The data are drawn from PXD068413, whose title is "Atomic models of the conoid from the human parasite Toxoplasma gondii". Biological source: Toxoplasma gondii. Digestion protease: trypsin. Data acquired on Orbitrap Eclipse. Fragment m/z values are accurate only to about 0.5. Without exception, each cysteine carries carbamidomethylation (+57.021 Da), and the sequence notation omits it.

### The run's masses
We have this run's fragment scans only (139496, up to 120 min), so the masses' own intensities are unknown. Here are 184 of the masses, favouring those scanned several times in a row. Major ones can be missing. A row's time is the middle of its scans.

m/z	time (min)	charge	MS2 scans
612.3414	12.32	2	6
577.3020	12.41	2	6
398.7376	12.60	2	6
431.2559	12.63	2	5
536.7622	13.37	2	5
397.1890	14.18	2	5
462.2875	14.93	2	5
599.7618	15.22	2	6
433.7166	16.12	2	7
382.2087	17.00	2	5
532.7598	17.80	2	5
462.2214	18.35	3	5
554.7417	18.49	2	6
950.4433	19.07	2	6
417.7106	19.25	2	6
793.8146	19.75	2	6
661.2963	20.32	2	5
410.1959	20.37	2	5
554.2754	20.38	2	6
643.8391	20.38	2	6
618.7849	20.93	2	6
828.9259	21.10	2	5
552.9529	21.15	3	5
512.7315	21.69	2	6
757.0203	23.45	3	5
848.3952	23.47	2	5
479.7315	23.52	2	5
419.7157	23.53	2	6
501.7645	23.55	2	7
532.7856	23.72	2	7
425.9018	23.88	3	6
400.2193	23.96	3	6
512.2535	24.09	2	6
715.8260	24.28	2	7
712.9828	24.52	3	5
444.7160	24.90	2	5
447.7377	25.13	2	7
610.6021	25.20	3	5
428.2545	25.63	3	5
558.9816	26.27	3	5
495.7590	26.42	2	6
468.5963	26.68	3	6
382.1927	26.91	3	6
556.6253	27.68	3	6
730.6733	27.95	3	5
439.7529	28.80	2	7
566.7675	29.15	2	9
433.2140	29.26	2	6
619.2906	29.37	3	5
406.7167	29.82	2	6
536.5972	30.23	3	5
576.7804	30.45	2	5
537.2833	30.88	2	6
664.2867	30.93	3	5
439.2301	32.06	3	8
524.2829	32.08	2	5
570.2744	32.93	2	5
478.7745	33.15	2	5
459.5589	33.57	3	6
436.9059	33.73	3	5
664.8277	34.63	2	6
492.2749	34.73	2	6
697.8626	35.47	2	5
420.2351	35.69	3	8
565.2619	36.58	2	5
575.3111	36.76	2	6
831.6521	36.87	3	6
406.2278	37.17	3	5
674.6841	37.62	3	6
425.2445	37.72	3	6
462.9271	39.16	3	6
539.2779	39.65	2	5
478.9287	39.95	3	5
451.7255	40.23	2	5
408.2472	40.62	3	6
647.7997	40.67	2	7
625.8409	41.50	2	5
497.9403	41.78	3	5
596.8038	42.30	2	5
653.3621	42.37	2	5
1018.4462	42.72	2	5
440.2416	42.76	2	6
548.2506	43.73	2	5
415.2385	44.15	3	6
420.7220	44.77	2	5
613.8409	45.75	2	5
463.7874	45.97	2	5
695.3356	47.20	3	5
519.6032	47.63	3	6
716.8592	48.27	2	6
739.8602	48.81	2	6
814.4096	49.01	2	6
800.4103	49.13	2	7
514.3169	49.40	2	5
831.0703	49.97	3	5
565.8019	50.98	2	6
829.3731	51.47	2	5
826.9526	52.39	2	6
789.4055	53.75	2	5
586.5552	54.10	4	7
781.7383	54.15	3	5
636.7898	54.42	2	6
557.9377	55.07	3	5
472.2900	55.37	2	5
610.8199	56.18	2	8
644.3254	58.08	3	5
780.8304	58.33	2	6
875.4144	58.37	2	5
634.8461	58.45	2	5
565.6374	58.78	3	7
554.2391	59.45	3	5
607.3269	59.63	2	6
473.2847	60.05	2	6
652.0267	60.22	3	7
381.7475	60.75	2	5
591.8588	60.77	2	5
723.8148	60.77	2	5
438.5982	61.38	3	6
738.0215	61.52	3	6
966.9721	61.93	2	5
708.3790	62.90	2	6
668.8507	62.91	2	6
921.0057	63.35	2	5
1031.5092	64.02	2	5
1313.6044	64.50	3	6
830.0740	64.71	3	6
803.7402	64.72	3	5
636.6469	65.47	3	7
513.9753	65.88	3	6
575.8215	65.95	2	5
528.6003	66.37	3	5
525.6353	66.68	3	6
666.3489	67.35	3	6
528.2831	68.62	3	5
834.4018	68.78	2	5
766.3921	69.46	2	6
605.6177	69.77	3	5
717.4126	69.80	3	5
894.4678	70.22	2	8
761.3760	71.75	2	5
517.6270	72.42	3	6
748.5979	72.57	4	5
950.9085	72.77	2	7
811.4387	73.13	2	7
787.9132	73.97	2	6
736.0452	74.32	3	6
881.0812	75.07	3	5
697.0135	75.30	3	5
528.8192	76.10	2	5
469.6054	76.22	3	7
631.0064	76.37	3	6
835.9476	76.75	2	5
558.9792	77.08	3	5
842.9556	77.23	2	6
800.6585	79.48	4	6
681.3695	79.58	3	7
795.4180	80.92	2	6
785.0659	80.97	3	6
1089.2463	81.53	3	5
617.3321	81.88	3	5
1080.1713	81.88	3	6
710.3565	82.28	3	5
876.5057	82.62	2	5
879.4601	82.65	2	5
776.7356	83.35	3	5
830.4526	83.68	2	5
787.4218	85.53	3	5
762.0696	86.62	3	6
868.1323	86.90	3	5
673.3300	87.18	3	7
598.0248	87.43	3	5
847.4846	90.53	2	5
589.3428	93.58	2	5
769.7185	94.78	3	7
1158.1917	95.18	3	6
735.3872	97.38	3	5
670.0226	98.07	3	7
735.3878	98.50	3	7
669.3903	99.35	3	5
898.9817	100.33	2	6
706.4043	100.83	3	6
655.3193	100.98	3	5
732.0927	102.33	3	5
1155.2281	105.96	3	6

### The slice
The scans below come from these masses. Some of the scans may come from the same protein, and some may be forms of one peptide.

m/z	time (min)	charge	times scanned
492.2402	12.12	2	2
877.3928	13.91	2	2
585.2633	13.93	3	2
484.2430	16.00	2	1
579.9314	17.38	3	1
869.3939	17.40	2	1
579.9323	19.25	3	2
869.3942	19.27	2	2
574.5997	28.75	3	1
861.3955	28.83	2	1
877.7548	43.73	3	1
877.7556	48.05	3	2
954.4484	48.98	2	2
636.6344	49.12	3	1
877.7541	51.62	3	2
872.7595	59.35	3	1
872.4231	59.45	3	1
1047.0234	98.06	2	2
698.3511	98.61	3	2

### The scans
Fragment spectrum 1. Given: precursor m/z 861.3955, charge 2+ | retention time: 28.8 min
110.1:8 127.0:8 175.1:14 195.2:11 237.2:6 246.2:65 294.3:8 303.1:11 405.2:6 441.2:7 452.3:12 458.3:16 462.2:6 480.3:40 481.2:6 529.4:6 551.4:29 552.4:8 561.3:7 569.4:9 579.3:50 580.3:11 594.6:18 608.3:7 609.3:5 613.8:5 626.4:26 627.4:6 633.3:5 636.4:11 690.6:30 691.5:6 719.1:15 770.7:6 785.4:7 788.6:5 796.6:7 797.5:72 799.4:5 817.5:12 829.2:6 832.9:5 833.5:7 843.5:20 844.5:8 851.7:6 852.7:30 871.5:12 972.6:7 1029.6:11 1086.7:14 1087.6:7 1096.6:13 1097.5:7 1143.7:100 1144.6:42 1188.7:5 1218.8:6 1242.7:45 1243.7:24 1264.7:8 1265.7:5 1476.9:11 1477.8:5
Labelled peaks:
immonium H: 110.1
a2: 127.0
y1: 175.1
y2: 246.2
y4-NH3: 441.2
a5: 452.3
y4: 458.3
b5-H2O: 462.2
b5: 480.3
b5 isotope: 481.2
y5: 529.4
a6: 551.4
b6-H2O: 561.3
b6: 579.3
b6 isotope: 580.3
y6: 626.4
y6 isotope: 627.4
b7: 636.4
y15 2+: 690.6
y16 2+: 719.1
y18 2+: 832.9
b10-H2O: 833.5
precursor-H2O 2+: 852.7
y9: 871.5
y10: 972.6
y11: 1029.6
y12: 1086.7
y12 isotope: 1087.6
b13: 1096.6
b13 isotope: 1097.5
y13: 1143.7
y13 isotope: 1144.6
y14: 1242.7
y14 isotope: 1243.7
b15: 1264.7
b15 isotope: 1265.7
b17: 1476.9
b17 isotope: 1477.8
Leading candidate: GPMGHVGGGTGGMPAPDAR
ID confidence: very high
From: Uncharacterized protein (TGRH88_076260, A0A7J6K4C3)

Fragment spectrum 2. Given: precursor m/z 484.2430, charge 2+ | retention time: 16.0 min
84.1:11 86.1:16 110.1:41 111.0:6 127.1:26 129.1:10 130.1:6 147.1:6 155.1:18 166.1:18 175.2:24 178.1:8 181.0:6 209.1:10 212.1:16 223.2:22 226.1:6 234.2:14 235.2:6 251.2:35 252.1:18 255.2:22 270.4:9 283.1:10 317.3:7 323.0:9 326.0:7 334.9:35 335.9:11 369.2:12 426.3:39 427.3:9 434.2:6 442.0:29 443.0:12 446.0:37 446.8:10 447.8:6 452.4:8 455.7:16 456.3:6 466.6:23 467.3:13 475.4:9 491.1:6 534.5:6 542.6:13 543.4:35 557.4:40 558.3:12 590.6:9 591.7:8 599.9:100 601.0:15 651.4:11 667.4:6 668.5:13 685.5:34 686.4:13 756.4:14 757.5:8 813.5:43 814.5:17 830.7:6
Labelled peaks:
a2: 127.1
b2: 155.1
y1: 175.2
b3: 212.1
a4 or y2-NH3: 255.2
b4: 283.1
y3: 369.2
y4: 426.3
y4 isotope: 427.3
precursor-H2O 2+: 475.4
y5: 557.4
y5 isotope: 558.3
y6-H2O: 667.4
y6: 685.5
y6 isotope: 686.4
y7: 756.4
y7 isotope: 757.5
y8: 813.5
y8 isotope: 814.5
Leading candidate: GPGAQMGPPR
ID confidence: very high
From: Uncharacterized protein (TGRH88_076260, A0A7J6K4C3)

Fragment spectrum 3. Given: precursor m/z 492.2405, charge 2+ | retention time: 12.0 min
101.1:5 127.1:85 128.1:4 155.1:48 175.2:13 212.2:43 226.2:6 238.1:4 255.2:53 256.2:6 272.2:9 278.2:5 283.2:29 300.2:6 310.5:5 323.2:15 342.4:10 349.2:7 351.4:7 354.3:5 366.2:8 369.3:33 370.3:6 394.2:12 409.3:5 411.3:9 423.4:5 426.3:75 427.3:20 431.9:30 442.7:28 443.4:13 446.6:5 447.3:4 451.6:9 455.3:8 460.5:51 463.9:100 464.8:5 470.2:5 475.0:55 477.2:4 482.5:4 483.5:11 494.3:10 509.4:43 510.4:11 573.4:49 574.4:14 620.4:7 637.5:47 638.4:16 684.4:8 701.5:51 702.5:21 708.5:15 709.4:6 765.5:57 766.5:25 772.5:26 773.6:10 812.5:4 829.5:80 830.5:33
Compared with scan 2, this peptide measures about 16.00 Da heavier. The peaks in common include scan 2's b2, b3, b4, y1, y3 and y4. Shifted by that mass: scan 2's y5 to 573.4, y6 to 701.5, y7 to 772.5, y8 to 829.5.
Labelled peaks:
a2: 127.1
b2: 155.1
y1: 175.2
b3: 212.2
a4 or y2-NH3: 255.2
y2: 272.2
b4: 283.2
y3: 369.3
y3 isotope: 370.3
b5-NH3: 394.2
y4-NH3: 409.3
b5: 411.3
y4: 426.3
y4 isotope: 427.3
y9 2+: 463.9
precursor-H2O 2+: 483.5
y5: 573.4
y5 isotope: 574.4
y6: 701.5
y6 isotope: 702.5
y7: 772.5
y7 isotope: 773.6
y8-NH3: 812.5
y8: 829.5
y8 isotope: 830.5
Leading candidate: GPGAQM[+15.9949]GPPR
ID confidence: very high
From: Uncharacterized protein (TGRH88_076260, A0A7J6K4C3)

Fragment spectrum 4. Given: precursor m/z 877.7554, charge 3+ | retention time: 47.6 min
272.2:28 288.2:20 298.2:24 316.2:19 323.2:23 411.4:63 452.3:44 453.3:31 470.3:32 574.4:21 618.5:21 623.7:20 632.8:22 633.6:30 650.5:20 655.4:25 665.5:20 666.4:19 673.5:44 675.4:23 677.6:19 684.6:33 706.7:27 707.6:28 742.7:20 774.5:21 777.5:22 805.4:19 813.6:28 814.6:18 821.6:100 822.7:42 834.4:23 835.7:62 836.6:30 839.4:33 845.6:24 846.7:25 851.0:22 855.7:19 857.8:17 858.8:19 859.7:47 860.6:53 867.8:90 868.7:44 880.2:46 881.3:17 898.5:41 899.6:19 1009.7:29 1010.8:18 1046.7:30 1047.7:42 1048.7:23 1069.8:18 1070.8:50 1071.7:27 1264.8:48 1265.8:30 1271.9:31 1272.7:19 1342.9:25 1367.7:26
Labelled peaks:
y2: 272.2
y7 2+: 411.4
a5: 574.4
b6-H2O: 655.4
b6: 673.5
b14-H2O 2+: 675.4
b14 2+: 684.6
y13 2+: 706.7
y7: 821.6
y7 isotope: 822.7
y17 2+: 867.8
b9: 898.5
b9 isotope: 899.6
y9: 1009.7
y9 isotope: 1010.8
y12: 1264.8
y12 isotope: 1265.8
b14: 1367.7
Leading candidate: M[+15.9949]QPQTAPGAPPAGM[+15.9949]PGTGMPPQQVPR
ID confidence: high
From: Uncharacterized protein (TGRH88_076260, A0A7J6K4C3)

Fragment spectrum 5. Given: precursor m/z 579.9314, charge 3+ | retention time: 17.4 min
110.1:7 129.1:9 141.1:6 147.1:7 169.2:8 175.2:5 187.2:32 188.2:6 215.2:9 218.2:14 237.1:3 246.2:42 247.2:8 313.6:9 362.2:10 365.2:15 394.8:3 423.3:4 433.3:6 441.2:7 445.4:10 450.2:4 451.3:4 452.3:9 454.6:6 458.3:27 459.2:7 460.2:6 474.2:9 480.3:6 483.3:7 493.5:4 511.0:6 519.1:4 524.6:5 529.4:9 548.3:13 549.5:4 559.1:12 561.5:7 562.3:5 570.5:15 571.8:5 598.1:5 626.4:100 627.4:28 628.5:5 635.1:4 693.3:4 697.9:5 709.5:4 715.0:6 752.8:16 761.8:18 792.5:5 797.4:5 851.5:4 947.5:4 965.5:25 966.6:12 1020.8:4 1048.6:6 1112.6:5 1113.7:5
Against scan 1, the neutral mass is about 16.00 Da heavier. The peaks in common include that scan's b5, y1, y2, y4, y5 and y6. Shifted by that mass: that scan's b13 to 1112.6.
Labelled peaks:
immonium H: 110.1
y1: 175.2
y2: 246.2
y6 2+: 313.6
a5: 452.3
y4: 458.3
y4 isotope: 459.2
b5: 480.3
b12 2+: 483.3
y5: 529.4
y6: 626.4
y6 isotope: 627.4
b8: 693.3
y17 2+: 792.5
b10: 851.5
b12-H2O: 947.5
b12: 965.5
b12 isotope: 966.6
b13: 1112.6
Leading candidate: GPMGHVGGGTGGM[+15.9949]PAPDAR
ID confidence: very high
From: Uncharacterized protein (TGRH88_076260, A0A7J6K4C3)

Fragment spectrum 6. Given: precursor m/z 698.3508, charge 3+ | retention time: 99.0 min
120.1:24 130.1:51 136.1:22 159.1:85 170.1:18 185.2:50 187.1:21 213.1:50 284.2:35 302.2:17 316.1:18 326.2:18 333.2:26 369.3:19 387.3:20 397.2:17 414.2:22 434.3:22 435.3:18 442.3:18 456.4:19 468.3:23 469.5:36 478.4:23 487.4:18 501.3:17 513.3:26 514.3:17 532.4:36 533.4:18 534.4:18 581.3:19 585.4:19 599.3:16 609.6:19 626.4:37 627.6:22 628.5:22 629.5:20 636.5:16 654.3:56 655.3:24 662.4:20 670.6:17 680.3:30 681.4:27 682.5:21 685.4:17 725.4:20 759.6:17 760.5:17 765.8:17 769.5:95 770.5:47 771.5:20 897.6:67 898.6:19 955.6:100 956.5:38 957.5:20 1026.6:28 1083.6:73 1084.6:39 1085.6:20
Labelled peaks:
immonium Y: 136.1
immonium W: 159.1
a2: 185.2
b2: 213.1
b3: 284.2
y2: 333.2
b4: 397.2
y3: 434.3
y7 2+: 478.4
b6: 626.4
y5-H2O: 636.5
y5: 654.3
y5 isotope: 655.3
b7: 725.4
y6: 769.5
y6 isotope: 770.5
b9: 897.6
b9 isotope: 898.6
y7: 955.6
y7 isotope: 956.5
y8: 1026.6
y9: 1083.6
y9 isotope: 1084.6
Leading candidate: LVALNDVGDLGAWN[+0.9840]GYTWK
ID confidence: very high
From: Uncharacterized protein (TGRH88_076260, A0A7J6K4C3)

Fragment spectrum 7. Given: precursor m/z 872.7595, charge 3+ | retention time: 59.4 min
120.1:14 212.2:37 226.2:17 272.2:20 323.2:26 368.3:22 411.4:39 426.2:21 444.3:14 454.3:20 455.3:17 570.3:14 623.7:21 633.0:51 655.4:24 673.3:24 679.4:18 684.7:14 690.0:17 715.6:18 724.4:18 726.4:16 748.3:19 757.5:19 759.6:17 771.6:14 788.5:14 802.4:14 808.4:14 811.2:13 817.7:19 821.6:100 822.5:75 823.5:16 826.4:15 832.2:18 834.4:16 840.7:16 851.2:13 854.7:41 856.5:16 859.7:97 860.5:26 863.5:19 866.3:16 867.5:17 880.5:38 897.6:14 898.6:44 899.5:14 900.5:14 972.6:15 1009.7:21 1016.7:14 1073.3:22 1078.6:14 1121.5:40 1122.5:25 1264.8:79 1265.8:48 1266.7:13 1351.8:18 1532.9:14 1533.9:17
Labelled peaks:
a1: 120.1
y2: 272.2
y7 2+: 411.4
y12 2+: 633.0
b6-H2O: 655.4
b6: 673.3
y6: 724.4
y16 2+: 811.2
y7: 821.6
y17 2+: 859.7
b9-H2O: 880.5
y9: 1009.7
y12: 1264.8
y12 isotope: 1265.8
b14: 1351.8
Leading candidate: M[+15.9949]QPQTAPGAPPAGMPGTGMPPQQVPR selected as M+1
ID confidence: high
From: Uncharacterized protein (TGRH88_076260, A0A7J6K4C3)

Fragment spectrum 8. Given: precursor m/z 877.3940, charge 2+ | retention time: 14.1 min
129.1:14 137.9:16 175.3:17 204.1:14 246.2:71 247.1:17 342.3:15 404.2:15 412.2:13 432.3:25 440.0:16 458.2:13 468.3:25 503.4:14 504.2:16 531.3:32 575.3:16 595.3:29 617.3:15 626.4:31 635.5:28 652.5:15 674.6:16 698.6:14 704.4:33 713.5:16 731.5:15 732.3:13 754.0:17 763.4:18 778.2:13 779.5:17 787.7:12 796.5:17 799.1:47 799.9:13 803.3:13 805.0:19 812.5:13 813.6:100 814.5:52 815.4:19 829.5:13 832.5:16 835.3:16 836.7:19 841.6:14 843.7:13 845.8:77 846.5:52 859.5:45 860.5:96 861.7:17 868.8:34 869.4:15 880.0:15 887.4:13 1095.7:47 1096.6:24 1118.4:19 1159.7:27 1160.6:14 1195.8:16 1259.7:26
Compared with scan 5, the neutral mass is about 16.00 Da heavier. Recurring here: scan 5's y1, y2, y4 and y6.
Labelled peaks:
y1: 175.3
y2: 246.2
y4: 458.2
a5: 468.3
b6: 595.3
y6: 626.4
b7: 652.5
y15 2+: 698.6
y8-H2O: 812.5
precursor-H2O 2+: 868.8
y9: 887.4
y13: 1159.7
y13 isotope: 1160.6
Leading candidate: GPM[+15.9949]GHVGGGTGGM[+15.9949]PAPDAR
ID confidence: very high
From: Uncharacterized protein (TGRH88_076260, A0A7J6K4C3)

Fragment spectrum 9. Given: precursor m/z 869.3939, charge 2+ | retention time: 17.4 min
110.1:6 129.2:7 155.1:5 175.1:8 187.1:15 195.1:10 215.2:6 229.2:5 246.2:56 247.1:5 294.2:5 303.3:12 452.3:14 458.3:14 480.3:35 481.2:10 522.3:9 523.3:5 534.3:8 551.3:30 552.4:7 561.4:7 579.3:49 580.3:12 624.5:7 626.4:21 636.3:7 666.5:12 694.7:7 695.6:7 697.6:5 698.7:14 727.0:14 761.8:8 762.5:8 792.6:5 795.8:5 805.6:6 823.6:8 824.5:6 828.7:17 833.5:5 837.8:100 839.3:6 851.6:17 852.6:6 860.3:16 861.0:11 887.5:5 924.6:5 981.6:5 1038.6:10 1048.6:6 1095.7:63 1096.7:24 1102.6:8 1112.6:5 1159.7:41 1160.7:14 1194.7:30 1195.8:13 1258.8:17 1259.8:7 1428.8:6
The same neutral mass as scan 5, in a different charge state and at about the same time. Recurring here: that scan's b5, b10, b13, y1, y2, y4, y6 and y17 2+.
Labelled peaks:
immonium H: 110.1
b2: 155.1
y1: 175.1
y2-NH3: 229.2
y2: 246.2
a5: 452.3
y4: 458.3
b5: 480.3
b5 isotope: 481.2
a6: 551.3
b6-H2O: 561.4
b6: 579.3
b6 isotope: 580.3
y6: 626.4
b7: 636.3
y15 2+: 698.7
y16 2+: 727.0
y17 2+: 792.6
b10-H2O: 833.5
b10: 851.6
b10 isotope: 852.6
precursor-H2O 2+: 860.3
y9: 887.5
y12: 1102.6
b13: 1112.6
y13: 1159.7
y13 isotope: 1160.7
y14: 1258.8
y14 isotope: 1259.8
Leading candidate: GPMGHVGGGTGGM[+15.9949]PAPDAR
ID confidence: very high
From: Uncharacterized protein (TGRH88_076260, A0A7J6K4C3)

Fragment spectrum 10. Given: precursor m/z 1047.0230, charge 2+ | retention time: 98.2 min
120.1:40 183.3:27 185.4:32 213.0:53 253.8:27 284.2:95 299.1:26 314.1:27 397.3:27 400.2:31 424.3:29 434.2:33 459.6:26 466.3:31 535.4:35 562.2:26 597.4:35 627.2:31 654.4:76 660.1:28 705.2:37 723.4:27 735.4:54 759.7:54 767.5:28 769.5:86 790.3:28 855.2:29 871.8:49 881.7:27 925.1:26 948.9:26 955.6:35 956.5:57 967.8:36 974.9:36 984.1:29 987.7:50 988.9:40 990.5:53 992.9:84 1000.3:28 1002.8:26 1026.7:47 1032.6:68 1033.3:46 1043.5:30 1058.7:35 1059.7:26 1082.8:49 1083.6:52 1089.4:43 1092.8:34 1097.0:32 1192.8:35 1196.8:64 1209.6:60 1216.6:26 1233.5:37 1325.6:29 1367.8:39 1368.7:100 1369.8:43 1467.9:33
Same neutral mass as scan 6, at another charge. Shared peaks include that scan's b3, b4, y3, y5, y6, y7, y8 and y9.
Labelled peaks:
a2: 185.4
b2: 213.0
b3: 284.2
b4: 397.3
y3: 434.2
y4: 597.4
y5: 654.4
y6: 769.5
y7: 955.6
y18 2+: 990.5
y8: 1026.7
y9: 1083.6
y10: 1196.8
y12: 1368.7
y12 isotope: 1369.8
y13: 1467.9
Leading candidate: LVALNDVGDLGAWN[+0.9840]GYTWK
ID confidence: very high
From: Uncharacterized protein (TGRH88_076260, A0A7J6K4C3)

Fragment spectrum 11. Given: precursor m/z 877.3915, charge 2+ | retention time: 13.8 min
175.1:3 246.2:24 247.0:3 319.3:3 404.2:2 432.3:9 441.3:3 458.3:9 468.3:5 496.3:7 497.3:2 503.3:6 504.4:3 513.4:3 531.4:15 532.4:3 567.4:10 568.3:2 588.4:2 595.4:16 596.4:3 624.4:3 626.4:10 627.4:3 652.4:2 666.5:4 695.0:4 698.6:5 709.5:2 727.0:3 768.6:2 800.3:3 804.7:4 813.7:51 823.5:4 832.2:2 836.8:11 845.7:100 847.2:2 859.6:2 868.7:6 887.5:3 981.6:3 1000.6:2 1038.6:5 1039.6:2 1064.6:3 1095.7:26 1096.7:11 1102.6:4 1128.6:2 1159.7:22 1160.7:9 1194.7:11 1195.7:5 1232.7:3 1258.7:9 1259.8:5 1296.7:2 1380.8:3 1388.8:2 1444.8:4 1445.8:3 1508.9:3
Same precursor as scan 8 and at about the same time. Recurring here: that scan's b7, y1, y2, y4, y6, y9, y13 and y15 2+.
Labelled peaks:
y1: 175.1
y2: 246.2
y4-NH3: 441.3
y4: 458.3
a5: 468.3
b5: 496.3
b5 isotope: 497.3
a6: 567.4
b6: 595.4
b6 isotope: 596.4
a7: 624.4
y6: 626.4
y6 isotope: 627.4
b7: 652.4
y15 2+: 698.6
y16 2+: 727.0
precursor-H2O 2+: 868.7
y9: 887.5
b12: 981.6
y12: 1102.6
b13: 1128.6
y13: 1159.7
y13 isotope: 1160.7
y14: 1258.7
y14 isotope: 1259.8
b15: 1296.7
Leading candidate: GPM[+15.9949]GHVGGGTGGM[+15.9949]PAPDAR
ID confidence: very high
From: Uncharacterized protein (TGRH88_076260, A0A7J6K4C3)

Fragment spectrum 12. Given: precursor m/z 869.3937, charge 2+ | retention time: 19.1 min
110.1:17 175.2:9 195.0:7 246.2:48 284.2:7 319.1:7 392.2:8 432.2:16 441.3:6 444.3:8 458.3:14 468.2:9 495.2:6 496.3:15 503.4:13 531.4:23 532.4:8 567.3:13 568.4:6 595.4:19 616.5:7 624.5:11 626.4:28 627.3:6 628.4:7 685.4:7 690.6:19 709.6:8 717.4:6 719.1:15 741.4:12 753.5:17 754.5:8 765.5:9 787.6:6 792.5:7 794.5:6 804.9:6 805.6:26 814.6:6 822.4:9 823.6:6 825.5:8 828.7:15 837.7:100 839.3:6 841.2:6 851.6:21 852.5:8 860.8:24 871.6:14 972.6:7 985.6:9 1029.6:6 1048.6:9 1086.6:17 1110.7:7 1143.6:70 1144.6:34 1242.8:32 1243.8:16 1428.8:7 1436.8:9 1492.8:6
Same precursor as scan 9, but 2 min later. A modification may sit on another residue here, which would move the fragments between the two sites. Recurring here: scan 9's y1, y2, y4, y6 and y17 2+.
Labelled peaks:
immonium H: 110.1
y1: 175.2
y2: 246.2
b3-H2O: 284.2
y4-NH3: 441.3
y4: 458.3
a5: 468.2
b5: 496.3
a6: 567.3
b6: 595.4
a7: 624.5
y6: 626.4
y6 isotope: 627.3
y15 2+: 690.6
b8: 709.6
y16 2+: 719.1
y17 2+: 792.5
y8: 814.6
y18 2+: 841.2
precursor-H2O 2+: 860.8
y9: 871.6
y10: 972.6
y11: 1029.6
y12: 1086.6
y13: 1143.6
y13 isotope: 1144.6
y14: 1242.8
y14 isotope: 1243.8
y16: 1436.8
b17: 1492.8
Leading candidate: GPM[+15.9949]GHVGGGTGGMPAPDAR
ID confidence: very high
From: Uncharacterized protein (TGRH88_076260, A0A7J6K4C3)

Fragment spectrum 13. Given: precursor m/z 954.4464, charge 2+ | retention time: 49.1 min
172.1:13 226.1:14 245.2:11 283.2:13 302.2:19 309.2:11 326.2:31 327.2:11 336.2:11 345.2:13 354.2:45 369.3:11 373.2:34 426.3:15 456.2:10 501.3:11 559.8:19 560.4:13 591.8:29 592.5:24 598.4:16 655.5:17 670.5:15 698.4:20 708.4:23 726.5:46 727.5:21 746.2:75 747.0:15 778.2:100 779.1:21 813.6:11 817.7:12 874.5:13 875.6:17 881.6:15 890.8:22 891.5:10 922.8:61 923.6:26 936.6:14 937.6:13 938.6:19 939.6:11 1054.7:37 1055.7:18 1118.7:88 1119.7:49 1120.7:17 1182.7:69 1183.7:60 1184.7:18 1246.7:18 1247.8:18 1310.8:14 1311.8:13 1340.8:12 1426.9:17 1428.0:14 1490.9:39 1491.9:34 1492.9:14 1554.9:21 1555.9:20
Labelled peaks:
b3: 226.1
b4: 283.2
a5: 326.2
b5-H2O: 336.2
b5: 354.2
y3: 369.3
y4: 426.3
b7: 598.4
b8: 655.5
y6: 670.5
a9: 698.4
b9-H2O: 708.4
b9: 726.5
y16 2+: 778.2
y17 2+: 813.6
y9: 881.6
y10: 938.6
y10 isotope: 939.6
y12: 1182.7
y12 isotope: 1183.7
y14: 1310.8
y14 isotope: 1311.8
y16: 1554.9
y16 isotope: 1555.9
Leading candidate: GPAGAPFGAPM[+15.9949]GPGGPM[+15.9949]GPPR
ID confidence: very high
From: Uncharacterized protein (TGRH88_076260, A0A7J6K4C3)

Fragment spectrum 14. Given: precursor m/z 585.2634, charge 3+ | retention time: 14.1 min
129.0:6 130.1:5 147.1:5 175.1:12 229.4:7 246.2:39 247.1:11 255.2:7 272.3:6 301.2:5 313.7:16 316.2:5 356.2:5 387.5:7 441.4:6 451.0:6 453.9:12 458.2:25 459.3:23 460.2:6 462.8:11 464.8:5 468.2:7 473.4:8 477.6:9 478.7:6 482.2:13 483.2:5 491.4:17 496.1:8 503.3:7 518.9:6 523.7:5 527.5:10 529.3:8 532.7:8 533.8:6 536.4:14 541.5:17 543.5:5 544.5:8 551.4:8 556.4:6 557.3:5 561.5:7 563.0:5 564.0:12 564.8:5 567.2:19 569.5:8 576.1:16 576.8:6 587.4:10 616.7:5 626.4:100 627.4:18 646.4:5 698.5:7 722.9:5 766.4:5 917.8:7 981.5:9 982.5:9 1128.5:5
Same neutral mass as scan 11, in a different charge state and at about the same time. Recurring here: that scan's b5, b12, b13, y1, y2, y4, y6 and y15 2+.
Labelled peaks:
y1: 175.1
y2: 246.2
y6 2+: 313.7
b11-H2O 2+: 453.9
y4: 458.2
b11 2+: 462.8
b12-H2O 2+: 482.2
b12 2+: 491.4
b5: 496.1
y5: 529.3
a6: 567.2
y6: 626.4
y6 isotope: 627.4
y15 2+: 698.5
b9: 766.4
b12: 981.5
b13: 1128.5
Leading candidate: GPM[+15.9949]GHVGGGTGGM[+15.9949]PAPDAR
ID confidence: very high
From: Uncharacterized protein (TGRH88_076260, A0A7J6K4C3)

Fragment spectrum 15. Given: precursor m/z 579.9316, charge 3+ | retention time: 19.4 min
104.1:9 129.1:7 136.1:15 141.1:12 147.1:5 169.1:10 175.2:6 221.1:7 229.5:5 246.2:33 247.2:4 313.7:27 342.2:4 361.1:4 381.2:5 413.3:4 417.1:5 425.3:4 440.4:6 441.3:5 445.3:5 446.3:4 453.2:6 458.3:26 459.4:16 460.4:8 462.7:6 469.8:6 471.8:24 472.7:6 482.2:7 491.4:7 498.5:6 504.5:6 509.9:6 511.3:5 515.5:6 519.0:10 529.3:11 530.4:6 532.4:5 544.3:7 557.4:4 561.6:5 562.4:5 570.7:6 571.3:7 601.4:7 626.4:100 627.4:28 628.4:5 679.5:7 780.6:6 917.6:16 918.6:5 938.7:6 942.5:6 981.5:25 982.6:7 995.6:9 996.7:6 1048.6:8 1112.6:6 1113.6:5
The same neutral mass as scan 12, in a different charge state and at about the same time. Recurring here: that scan's y1, y2, y4 and y6.
Labelled peaks:
immonium M: 104.1
y1: 175.2
y2: 246.2
y6 2+: 313.7
y4: 458.3
b11 2+: 462.7
b12 2+: 491.4
y5-H2O: 511.3
y11 2+: 515.5
y5: 529.3
y6: 626.4
y6 isotope: 627.4
b12: 981.5
b12 isotope: 982.6
b13: 1112.6
b13 isotope: 1113.6
Leading candidate: GPM[+15.9949]GHVGGGTGGMPAPDAR
ID confidence: high
From: Uncharacterized protein (TGRH88_076260, A0A7J6K4C3)

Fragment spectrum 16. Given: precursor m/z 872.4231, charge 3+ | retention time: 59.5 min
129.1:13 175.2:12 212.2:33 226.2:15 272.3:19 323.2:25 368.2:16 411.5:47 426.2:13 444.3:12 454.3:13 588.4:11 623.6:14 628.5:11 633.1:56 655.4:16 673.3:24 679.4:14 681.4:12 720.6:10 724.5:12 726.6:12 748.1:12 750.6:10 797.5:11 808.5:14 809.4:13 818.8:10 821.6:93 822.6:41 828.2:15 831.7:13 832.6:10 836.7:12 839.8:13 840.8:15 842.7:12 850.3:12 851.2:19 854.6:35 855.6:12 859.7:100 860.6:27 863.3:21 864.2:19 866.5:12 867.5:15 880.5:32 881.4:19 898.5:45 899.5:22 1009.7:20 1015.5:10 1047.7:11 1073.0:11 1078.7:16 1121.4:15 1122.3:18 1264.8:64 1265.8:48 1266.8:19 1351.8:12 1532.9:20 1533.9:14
Relative to scan 4, the neutral mass is about 16.00 Da lighter. Recurring here: scan 4's b6, b9, y2, y7, y7 2+, y9 and y12. Shifted by that mass, divided by the ion's charge: scan 4's b14 to 1351.8, y17 2+ to 859.7.
Labelled peaks:
y1: 175.2
y2: 272.3
y7 2+: 411.5
y12 2+: 633.1
b6-H2O: 655.4
b6: 673.3
y6: 724.5
y7: 821.6
y7 isotope: 822.6
y17 2+: 859.7
precursor-H2O 3+: 866.5
b9-H2O: 880.5
b9: 898.5
b9 isotope: 899.5
y9: 1009.7
y23 2+: 1122.3
y12: 1264.8
y12 isotope: 1265.8
b14: 1351.8
Leading candidate: M[+15.9949]QPQTAPGAPPAGMPGTGMPPQQVPR
ID confidence: high
From: Uncharacterized protein (TGRH88_076260, A0A7J6K4C3)

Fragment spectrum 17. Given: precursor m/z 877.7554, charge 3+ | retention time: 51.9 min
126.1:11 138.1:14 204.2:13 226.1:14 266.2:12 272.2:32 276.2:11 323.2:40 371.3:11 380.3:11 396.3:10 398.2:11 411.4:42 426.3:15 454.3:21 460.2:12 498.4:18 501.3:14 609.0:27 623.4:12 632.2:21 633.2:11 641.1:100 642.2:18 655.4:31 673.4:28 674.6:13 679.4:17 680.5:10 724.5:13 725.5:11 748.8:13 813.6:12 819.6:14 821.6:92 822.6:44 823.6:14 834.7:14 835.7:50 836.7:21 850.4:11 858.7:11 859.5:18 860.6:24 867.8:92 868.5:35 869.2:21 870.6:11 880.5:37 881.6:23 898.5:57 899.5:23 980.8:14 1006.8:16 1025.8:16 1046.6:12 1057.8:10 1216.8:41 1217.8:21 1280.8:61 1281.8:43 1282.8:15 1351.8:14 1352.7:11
Same precursor as scan 4, but 4 min later. A modification may sit on another residue here, which would move the fragments between the two sites. Recurring here: scan 4's b6, b9, y2, y7, y7 2+ and y17 2+.
Labelled peaks:
y2: 272.2
b2: 276.2
y3: 371.3
y7 2+: 411.4
b4: 501.3
y12 2+: 641.1
b6-H2O: 655.4
b6: 673.4
b6 isotope: 674.6
y6: 724.5
y7: 821.6
y7 isotope: 822.6
y17-H2O 2+: 858.7
y17 2+: 867.8
b9-H2O: 880.5
b9-H2O isotope: 881.6
b9: 898.5
b9 isotope: 899.5
y21-H2O 2+: 1006.8
y9: 1025.8
y12: 1280.8
y12 isotope: 1281.8
b14: 1351.8
b14 isotope: 1352.7
Leading candidate: M[+15.9949]QPQTAPGAPPAGMPGTGM[+15.9949]PPQQVPR
ID confidence: high
From: Uncharacterized protein (TGRH88_076260, A0A7J6K4C3)

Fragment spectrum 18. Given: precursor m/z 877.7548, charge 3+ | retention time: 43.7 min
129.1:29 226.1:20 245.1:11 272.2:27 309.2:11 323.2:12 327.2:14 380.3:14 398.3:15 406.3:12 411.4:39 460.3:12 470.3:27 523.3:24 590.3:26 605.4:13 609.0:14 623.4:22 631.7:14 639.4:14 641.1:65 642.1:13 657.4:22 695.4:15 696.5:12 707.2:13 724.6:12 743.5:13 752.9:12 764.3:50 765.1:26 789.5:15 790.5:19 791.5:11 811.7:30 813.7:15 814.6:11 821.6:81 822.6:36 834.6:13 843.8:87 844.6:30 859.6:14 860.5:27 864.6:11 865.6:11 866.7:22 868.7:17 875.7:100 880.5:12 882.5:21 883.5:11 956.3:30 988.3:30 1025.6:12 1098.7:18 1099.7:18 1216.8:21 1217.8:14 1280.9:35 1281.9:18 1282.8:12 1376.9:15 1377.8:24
Same precursor as scan 4, but 4 min earlier. A modification may sit on another residue here, which would move the fragments between the two sites. The peaks in common include scan 4's y2, y7 and y7 2+.
Labelled peaks:
y2: 272.2
y7 2+: 411.4
b6-H2O: 639.4
y12 2+: 641.1
b6: 657.4
y6: 724.6
y7: 821.6
y7 isotope: 822.6
b9-H2O: 864.6
y17-H2O 2+: 866.7
y17 2+: 875.7
b9: 882.5
b9 isotope: 883.5
y20 2+: 988.3
y9: 1025.6
y12: 1280.9
y12 isotope: 1281.9
Leading candidate: MQPQTAPGAPPAGM[+15.9949]PGTGM[+15.9949]PPQQVPR
ID confidence: high
From: Uncharacterized protein (TGRH88_076260, A0A7J6K4C3)

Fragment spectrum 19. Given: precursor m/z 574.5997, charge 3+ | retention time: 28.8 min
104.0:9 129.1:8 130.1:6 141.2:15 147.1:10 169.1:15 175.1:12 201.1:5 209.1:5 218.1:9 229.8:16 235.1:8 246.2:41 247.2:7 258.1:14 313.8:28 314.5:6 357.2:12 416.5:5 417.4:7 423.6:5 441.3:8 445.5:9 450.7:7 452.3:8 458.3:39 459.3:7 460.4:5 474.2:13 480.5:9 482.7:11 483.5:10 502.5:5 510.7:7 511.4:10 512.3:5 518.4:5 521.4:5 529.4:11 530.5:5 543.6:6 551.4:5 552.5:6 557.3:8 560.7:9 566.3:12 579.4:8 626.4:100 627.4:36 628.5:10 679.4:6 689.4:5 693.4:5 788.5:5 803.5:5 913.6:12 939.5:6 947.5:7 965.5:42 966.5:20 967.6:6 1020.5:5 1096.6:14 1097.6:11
Same neutral mass as scan 1, at another charge and at about the same time. The peaks in common include scan 1's b6, b13, y1, y2, y4, y5 and y6.
Labelled peaks:
immonium M: 104.0
y1: 175.1
y4 2+: 229.8
y2: 246.2
a3: 258.1
y6 2+: 313.8
b10-H2O 2+: 417.4
y4-NH3: 441.3
a5: 452.3
y4: 458.3
y4 isotope: 459.3
y5-H2O: 511.4
y5: 529.4
a6: 551.4
b6: 579.4
y6: 626.4
y6 isotope: 627.4
b8: 693.4
b12-H2O: 947.5
b12: 965.5
b12 isotope: 966.5
b13: 1096.6
b13 isotope: 1097.6
Leading candidate: GPMGHVGGGTGGMPAPDAR
ID confidence: very high
From: Uncharacterized protein (TGRH88_076260, A0A7J6K4C3)

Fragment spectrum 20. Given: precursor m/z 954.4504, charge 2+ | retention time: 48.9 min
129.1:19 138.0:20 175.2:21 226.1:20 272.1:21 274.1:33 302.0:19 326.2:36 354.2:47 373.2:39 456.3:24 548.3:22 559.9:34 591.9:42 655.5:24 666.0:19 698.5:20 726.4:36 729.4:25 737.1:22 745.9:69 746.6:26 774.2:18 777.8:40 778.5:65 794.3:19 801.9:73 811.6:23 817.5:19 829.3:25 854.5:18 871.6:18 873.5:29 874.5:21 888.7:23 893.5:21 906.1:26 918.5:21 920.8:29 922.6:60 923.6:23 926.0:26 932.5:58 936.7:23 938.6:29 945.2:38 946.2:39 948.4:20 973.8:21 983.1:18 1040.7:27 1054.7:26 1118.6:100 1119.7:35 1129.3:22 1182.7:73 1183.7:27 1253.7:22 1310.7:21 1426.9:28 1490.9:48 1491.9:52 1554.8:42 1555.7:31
Same precursor as scan 13 and at about the same time. Recurring here: scan 13's b5, b8, b9, y10, y12, y14, y16 and y16 2+.
Labelled peaks:
y1: 175.2
b3: 226.1
y2: 272.1
b5: 354.2
y12 2+: 591.9
b8: 655.5
a9: 698.5
b9: 726.4
y15 2+: 729.4
y16 2+: 777.8
y20 2+: 926.0
y10: 938.6
precursor-H2O 2+: 945.2
y12: 1182.7
y12 isotope: 1183.7
y13: 1253.7
y14: 1310.7
y16: 1554.8
y16 isotope: 1555.7
Leading candidate: GPAGAPFGAPM[+15.9949]GPGGPM[+15.9949]GPPR
ID confidence: very high
From: Uncharacterized protein (TGRH88_076260, A0A7J6K4C3)

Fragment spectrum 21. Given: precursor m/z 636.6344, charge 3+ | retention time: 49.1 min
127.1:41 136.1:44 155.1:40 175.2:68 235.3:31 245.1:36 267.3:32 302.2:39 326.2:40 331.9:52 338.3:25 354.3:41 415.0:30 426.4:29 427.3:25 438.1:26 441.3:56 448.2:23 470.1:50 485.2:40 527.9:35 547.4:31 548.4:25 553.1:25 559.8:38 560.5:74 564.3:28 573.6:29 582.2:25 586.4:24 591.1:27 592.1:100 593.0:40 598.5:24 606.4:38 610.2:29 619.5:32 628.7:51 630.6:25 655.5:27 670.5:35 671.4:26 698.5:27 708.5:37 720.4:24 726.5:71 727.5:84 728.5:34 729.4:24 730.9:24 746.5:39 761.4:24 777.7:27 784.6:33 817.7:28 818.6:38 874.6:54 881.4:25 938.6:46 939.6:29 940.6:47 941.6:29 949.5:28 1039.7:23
Same neutral mass as scan 13, at another charge and at about the same time. Shared peaks include scan 13's b5, b7, b9, y4, y6, y9 and y10.
Labelled peaks:
a2: 127.1
b2: 155.1
y1: 175.2
b5: 354.3
y4: 426.4
y9 2+: 441.3
y10 2+: 470.1
y12 2+: 592.1
b7: 598.5
y6: 670.5
a9: 698.5
b9-H2O: 708.5
b9: 726.5
y7: 727.5
y7 isotope: 728.5
b18-H2O 2+: 761.4
y8: 784.6
y9: 881.4
y10: 938.6
y10 isotope: 939.6
Leading candidate: GPAGAPFGAPM[+15.9949]GPGGPM[+15.9949]GPPR
ID confidence: very high
From: Uncharacterized protein (TGRH88_076260, A0A7J6K4C3)

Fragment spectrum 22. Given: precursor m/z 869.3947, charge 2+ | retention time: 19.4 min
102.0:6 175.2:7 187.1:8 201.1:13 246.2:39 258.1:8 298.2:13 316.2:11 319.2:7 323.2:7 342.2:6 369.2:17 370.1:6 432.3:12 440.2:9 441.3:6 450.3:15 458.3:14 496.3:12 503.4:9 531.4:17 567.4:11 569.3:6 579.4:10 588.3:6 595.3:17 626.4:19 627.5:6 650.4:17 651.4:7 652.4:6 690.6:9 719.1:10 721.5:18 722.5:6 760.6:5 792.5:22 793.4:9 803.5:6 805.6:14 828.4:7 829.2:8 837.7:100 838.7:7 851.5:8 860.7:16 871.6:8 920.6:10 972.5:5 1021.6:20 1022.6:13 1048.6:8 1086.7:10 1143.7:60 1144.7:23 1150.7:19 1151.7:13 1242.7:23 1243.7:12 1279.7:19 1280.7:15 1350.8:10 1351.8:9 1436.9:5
Same precursor as scan 9, but 2 min later. A modification may sit on another residue here, which would move the fragments between the two sites. The peaks in common include scan 9's y1, y2, y4, y6 and y17 2+.
Labelled peaks:
y1: 175.2
y2: 246.2
b4-NH3: 342.2
y4-H2O: 440.2
y4: 458.3
b5: 496.3
a6: 567.4
b6: 595.3
y6: 626.4
y6 isotope: 627.5
b7: 652.4
y15 2+: 690.6
y16 2+: 719.1
y17 2+: 792.5
precursor-H2O 2+: 860.7
y9: 871.6
y10: 972.5
y12: 1086.7
y13: 1143.7
y13 isotope: 1144.7
y14: 1242.7
y14 isotope: 1243.7
y16: 1436.9
Leading candidate: GPM[+15.9949]GHVGGGTGGMPAPDAR
ID confidence: very high
From: Uncharacterized protein (TGRH88_076260, A0A7J6K4C3)

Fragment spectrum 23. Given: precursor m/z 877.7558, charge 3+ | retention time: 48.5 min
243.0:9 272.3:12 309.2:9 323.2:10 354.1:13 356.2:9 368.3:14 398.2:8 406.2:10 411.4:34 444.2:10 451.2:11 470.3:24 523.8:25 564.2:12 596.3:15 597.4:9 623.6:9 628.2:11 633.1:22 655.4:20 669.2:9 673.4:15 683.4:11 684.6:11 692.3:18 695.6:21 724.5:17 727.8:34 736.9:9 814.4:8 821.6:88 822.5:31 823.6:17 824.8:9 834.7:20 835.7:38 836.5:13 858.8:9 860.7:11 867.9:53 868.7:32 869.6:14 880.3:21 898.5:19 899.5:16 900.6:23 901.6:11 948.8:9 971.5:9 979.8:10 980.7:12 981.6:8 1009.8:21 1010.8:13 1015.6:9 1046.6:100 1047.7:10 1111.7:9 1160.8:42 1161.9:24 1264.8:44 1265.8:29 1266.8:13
The same precursor as scan 4. Recurring here: scan 4's b6, b9, y2, y7, y7 2+, y9, y12 and y17 2+.
Labelled peaks:
y2: 272.3
b3-NH3: 356.2
y7 2+: 411.4
y12 2+: 633.1
b6-H2O: 655.4
b6: 673.4
y6: 724.5
y7: 821.6
y7 isotope: 822.5
y17 2+: 867.9
b9: 898.5
y9: 1009.8
y9 isotope: 1010.8
y21 2+: 1015.6
y12: 1264.8
y12 isotope: 1265.8
Leading candidate: M[+15.9949]QPQTAPGAPPAGM[+15.9949]PGTGMPPQQVPR
ID confidence: high
From: Uncharacterized protein (TGRH88_076260, A0A7J6K4C3)

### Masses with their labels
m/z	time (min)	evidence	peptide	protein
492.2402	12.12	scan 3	GPGAQM[+15.9949]GPPR	Uncharacterized protein (A0A7J6K4C3)
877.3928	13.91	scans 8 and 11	GPM[+15.9949]GHVGGGTGGM[+15.9949]PAPDAR	Uncharacterized protein (A0A7J6K4C3)
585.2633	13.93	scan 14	GPM[+15.9949]GHVGGGTGGM[+15.9949]PAPDAR	Uncharacterized protein (A0A7J6K4C3)
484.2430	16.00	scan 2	GPGAQMGPPR	Uncharacterized protein (A0A7J6K4C3)
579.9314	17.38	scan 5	GPMGHVGGGTGGM[+15.9949]PAPDAR	Uncharacterized protein (A0A7J6K4C3)
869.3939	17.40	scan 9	GPMGHVGGGTGGM[+15.9949]PAPDAR	Uncharacterized protein (A0A7J6K4C3)
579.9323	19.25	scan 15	GPM[+15.9949]GHVGGGTGGMPAPDAR	Uncharacterized protein (A0A7J6K4C3)
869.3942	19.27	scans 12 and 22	GPM[+15.9949]GHVGGGTGGMPAPDAR	Uncharacterized protein (A0A7J6K4C3)
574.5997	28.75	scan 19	GPMGHVGGGTGGMPAPDAR	Uncharacterized protein (A0A7J6K4C3)
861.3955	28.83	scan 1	GPMGHVGGGTGGMPAPDAR	Uncharacterized protein (A0A7J6K4C3)
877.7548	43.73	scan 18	MQPQTAPGAPPAGM[+15.9949]PGTGM[+15.9949]PPQQVPR	Uncharacterized protein (A0A7J6K4C3)
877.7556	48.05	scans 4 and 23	M[+15.9949]QPQTAPGAPPAGM[+15.9949]PGTGMPPQQVPR	Uncharacterized protein (A0A7J6K4C3)
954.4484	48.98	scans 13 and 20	GPAGAPFGAPM[+15.9949]GPGGPM[+15.9949]GPPR	Uncharacterized protein (A0A7J6K4C3)
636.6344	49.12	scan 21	GPAGAPFGAPM[+15.9949]GPGGPM[+15.9949]GPPR	Uncharacterized protein (A0A7J6K4C3)
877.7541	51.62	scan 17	M[+15.9949]QPQTAPGAPPAGMPGTGM[+15.9949]PPQQVPR	Uncharacterized protein (A0A7J6K4C3)
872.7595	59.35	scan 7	M[+15.9949]QPQTAPGAPPAGMPGTGMPPQQVPR selected as M+1	Uncharacterized protein (A0A7J6K4C3)
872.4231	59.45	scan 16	M[+15.9949]QPQTAPGAPPAGMPGTGMPPQQVPR	Uncharacterized protein (A0A7J6K4C3)
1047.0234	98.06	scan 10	LVALNDVGDLGAWN[+0.9840]GYTWK	Uncharacterized protein (A0A7J6K4C3)
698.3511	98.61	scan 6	LVALNDVGDLGAWN[+0.9840]GYTWK	Uncharacterized protein (A0A7J6K4C3)

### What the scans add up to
- Scans 1, 2, 3, 4, 5, 6, 7, 8, 9, 10, 11, 12, 13, 14, 15, 16, 17, 18, 19, 20, 21, 22 and 23: 5 peptides of Uncharacterized protein (TGRH88_076260, A0A7J6K4C3). These scans cover residues 37-67, 132-176 and 228-246 of its 456 residues.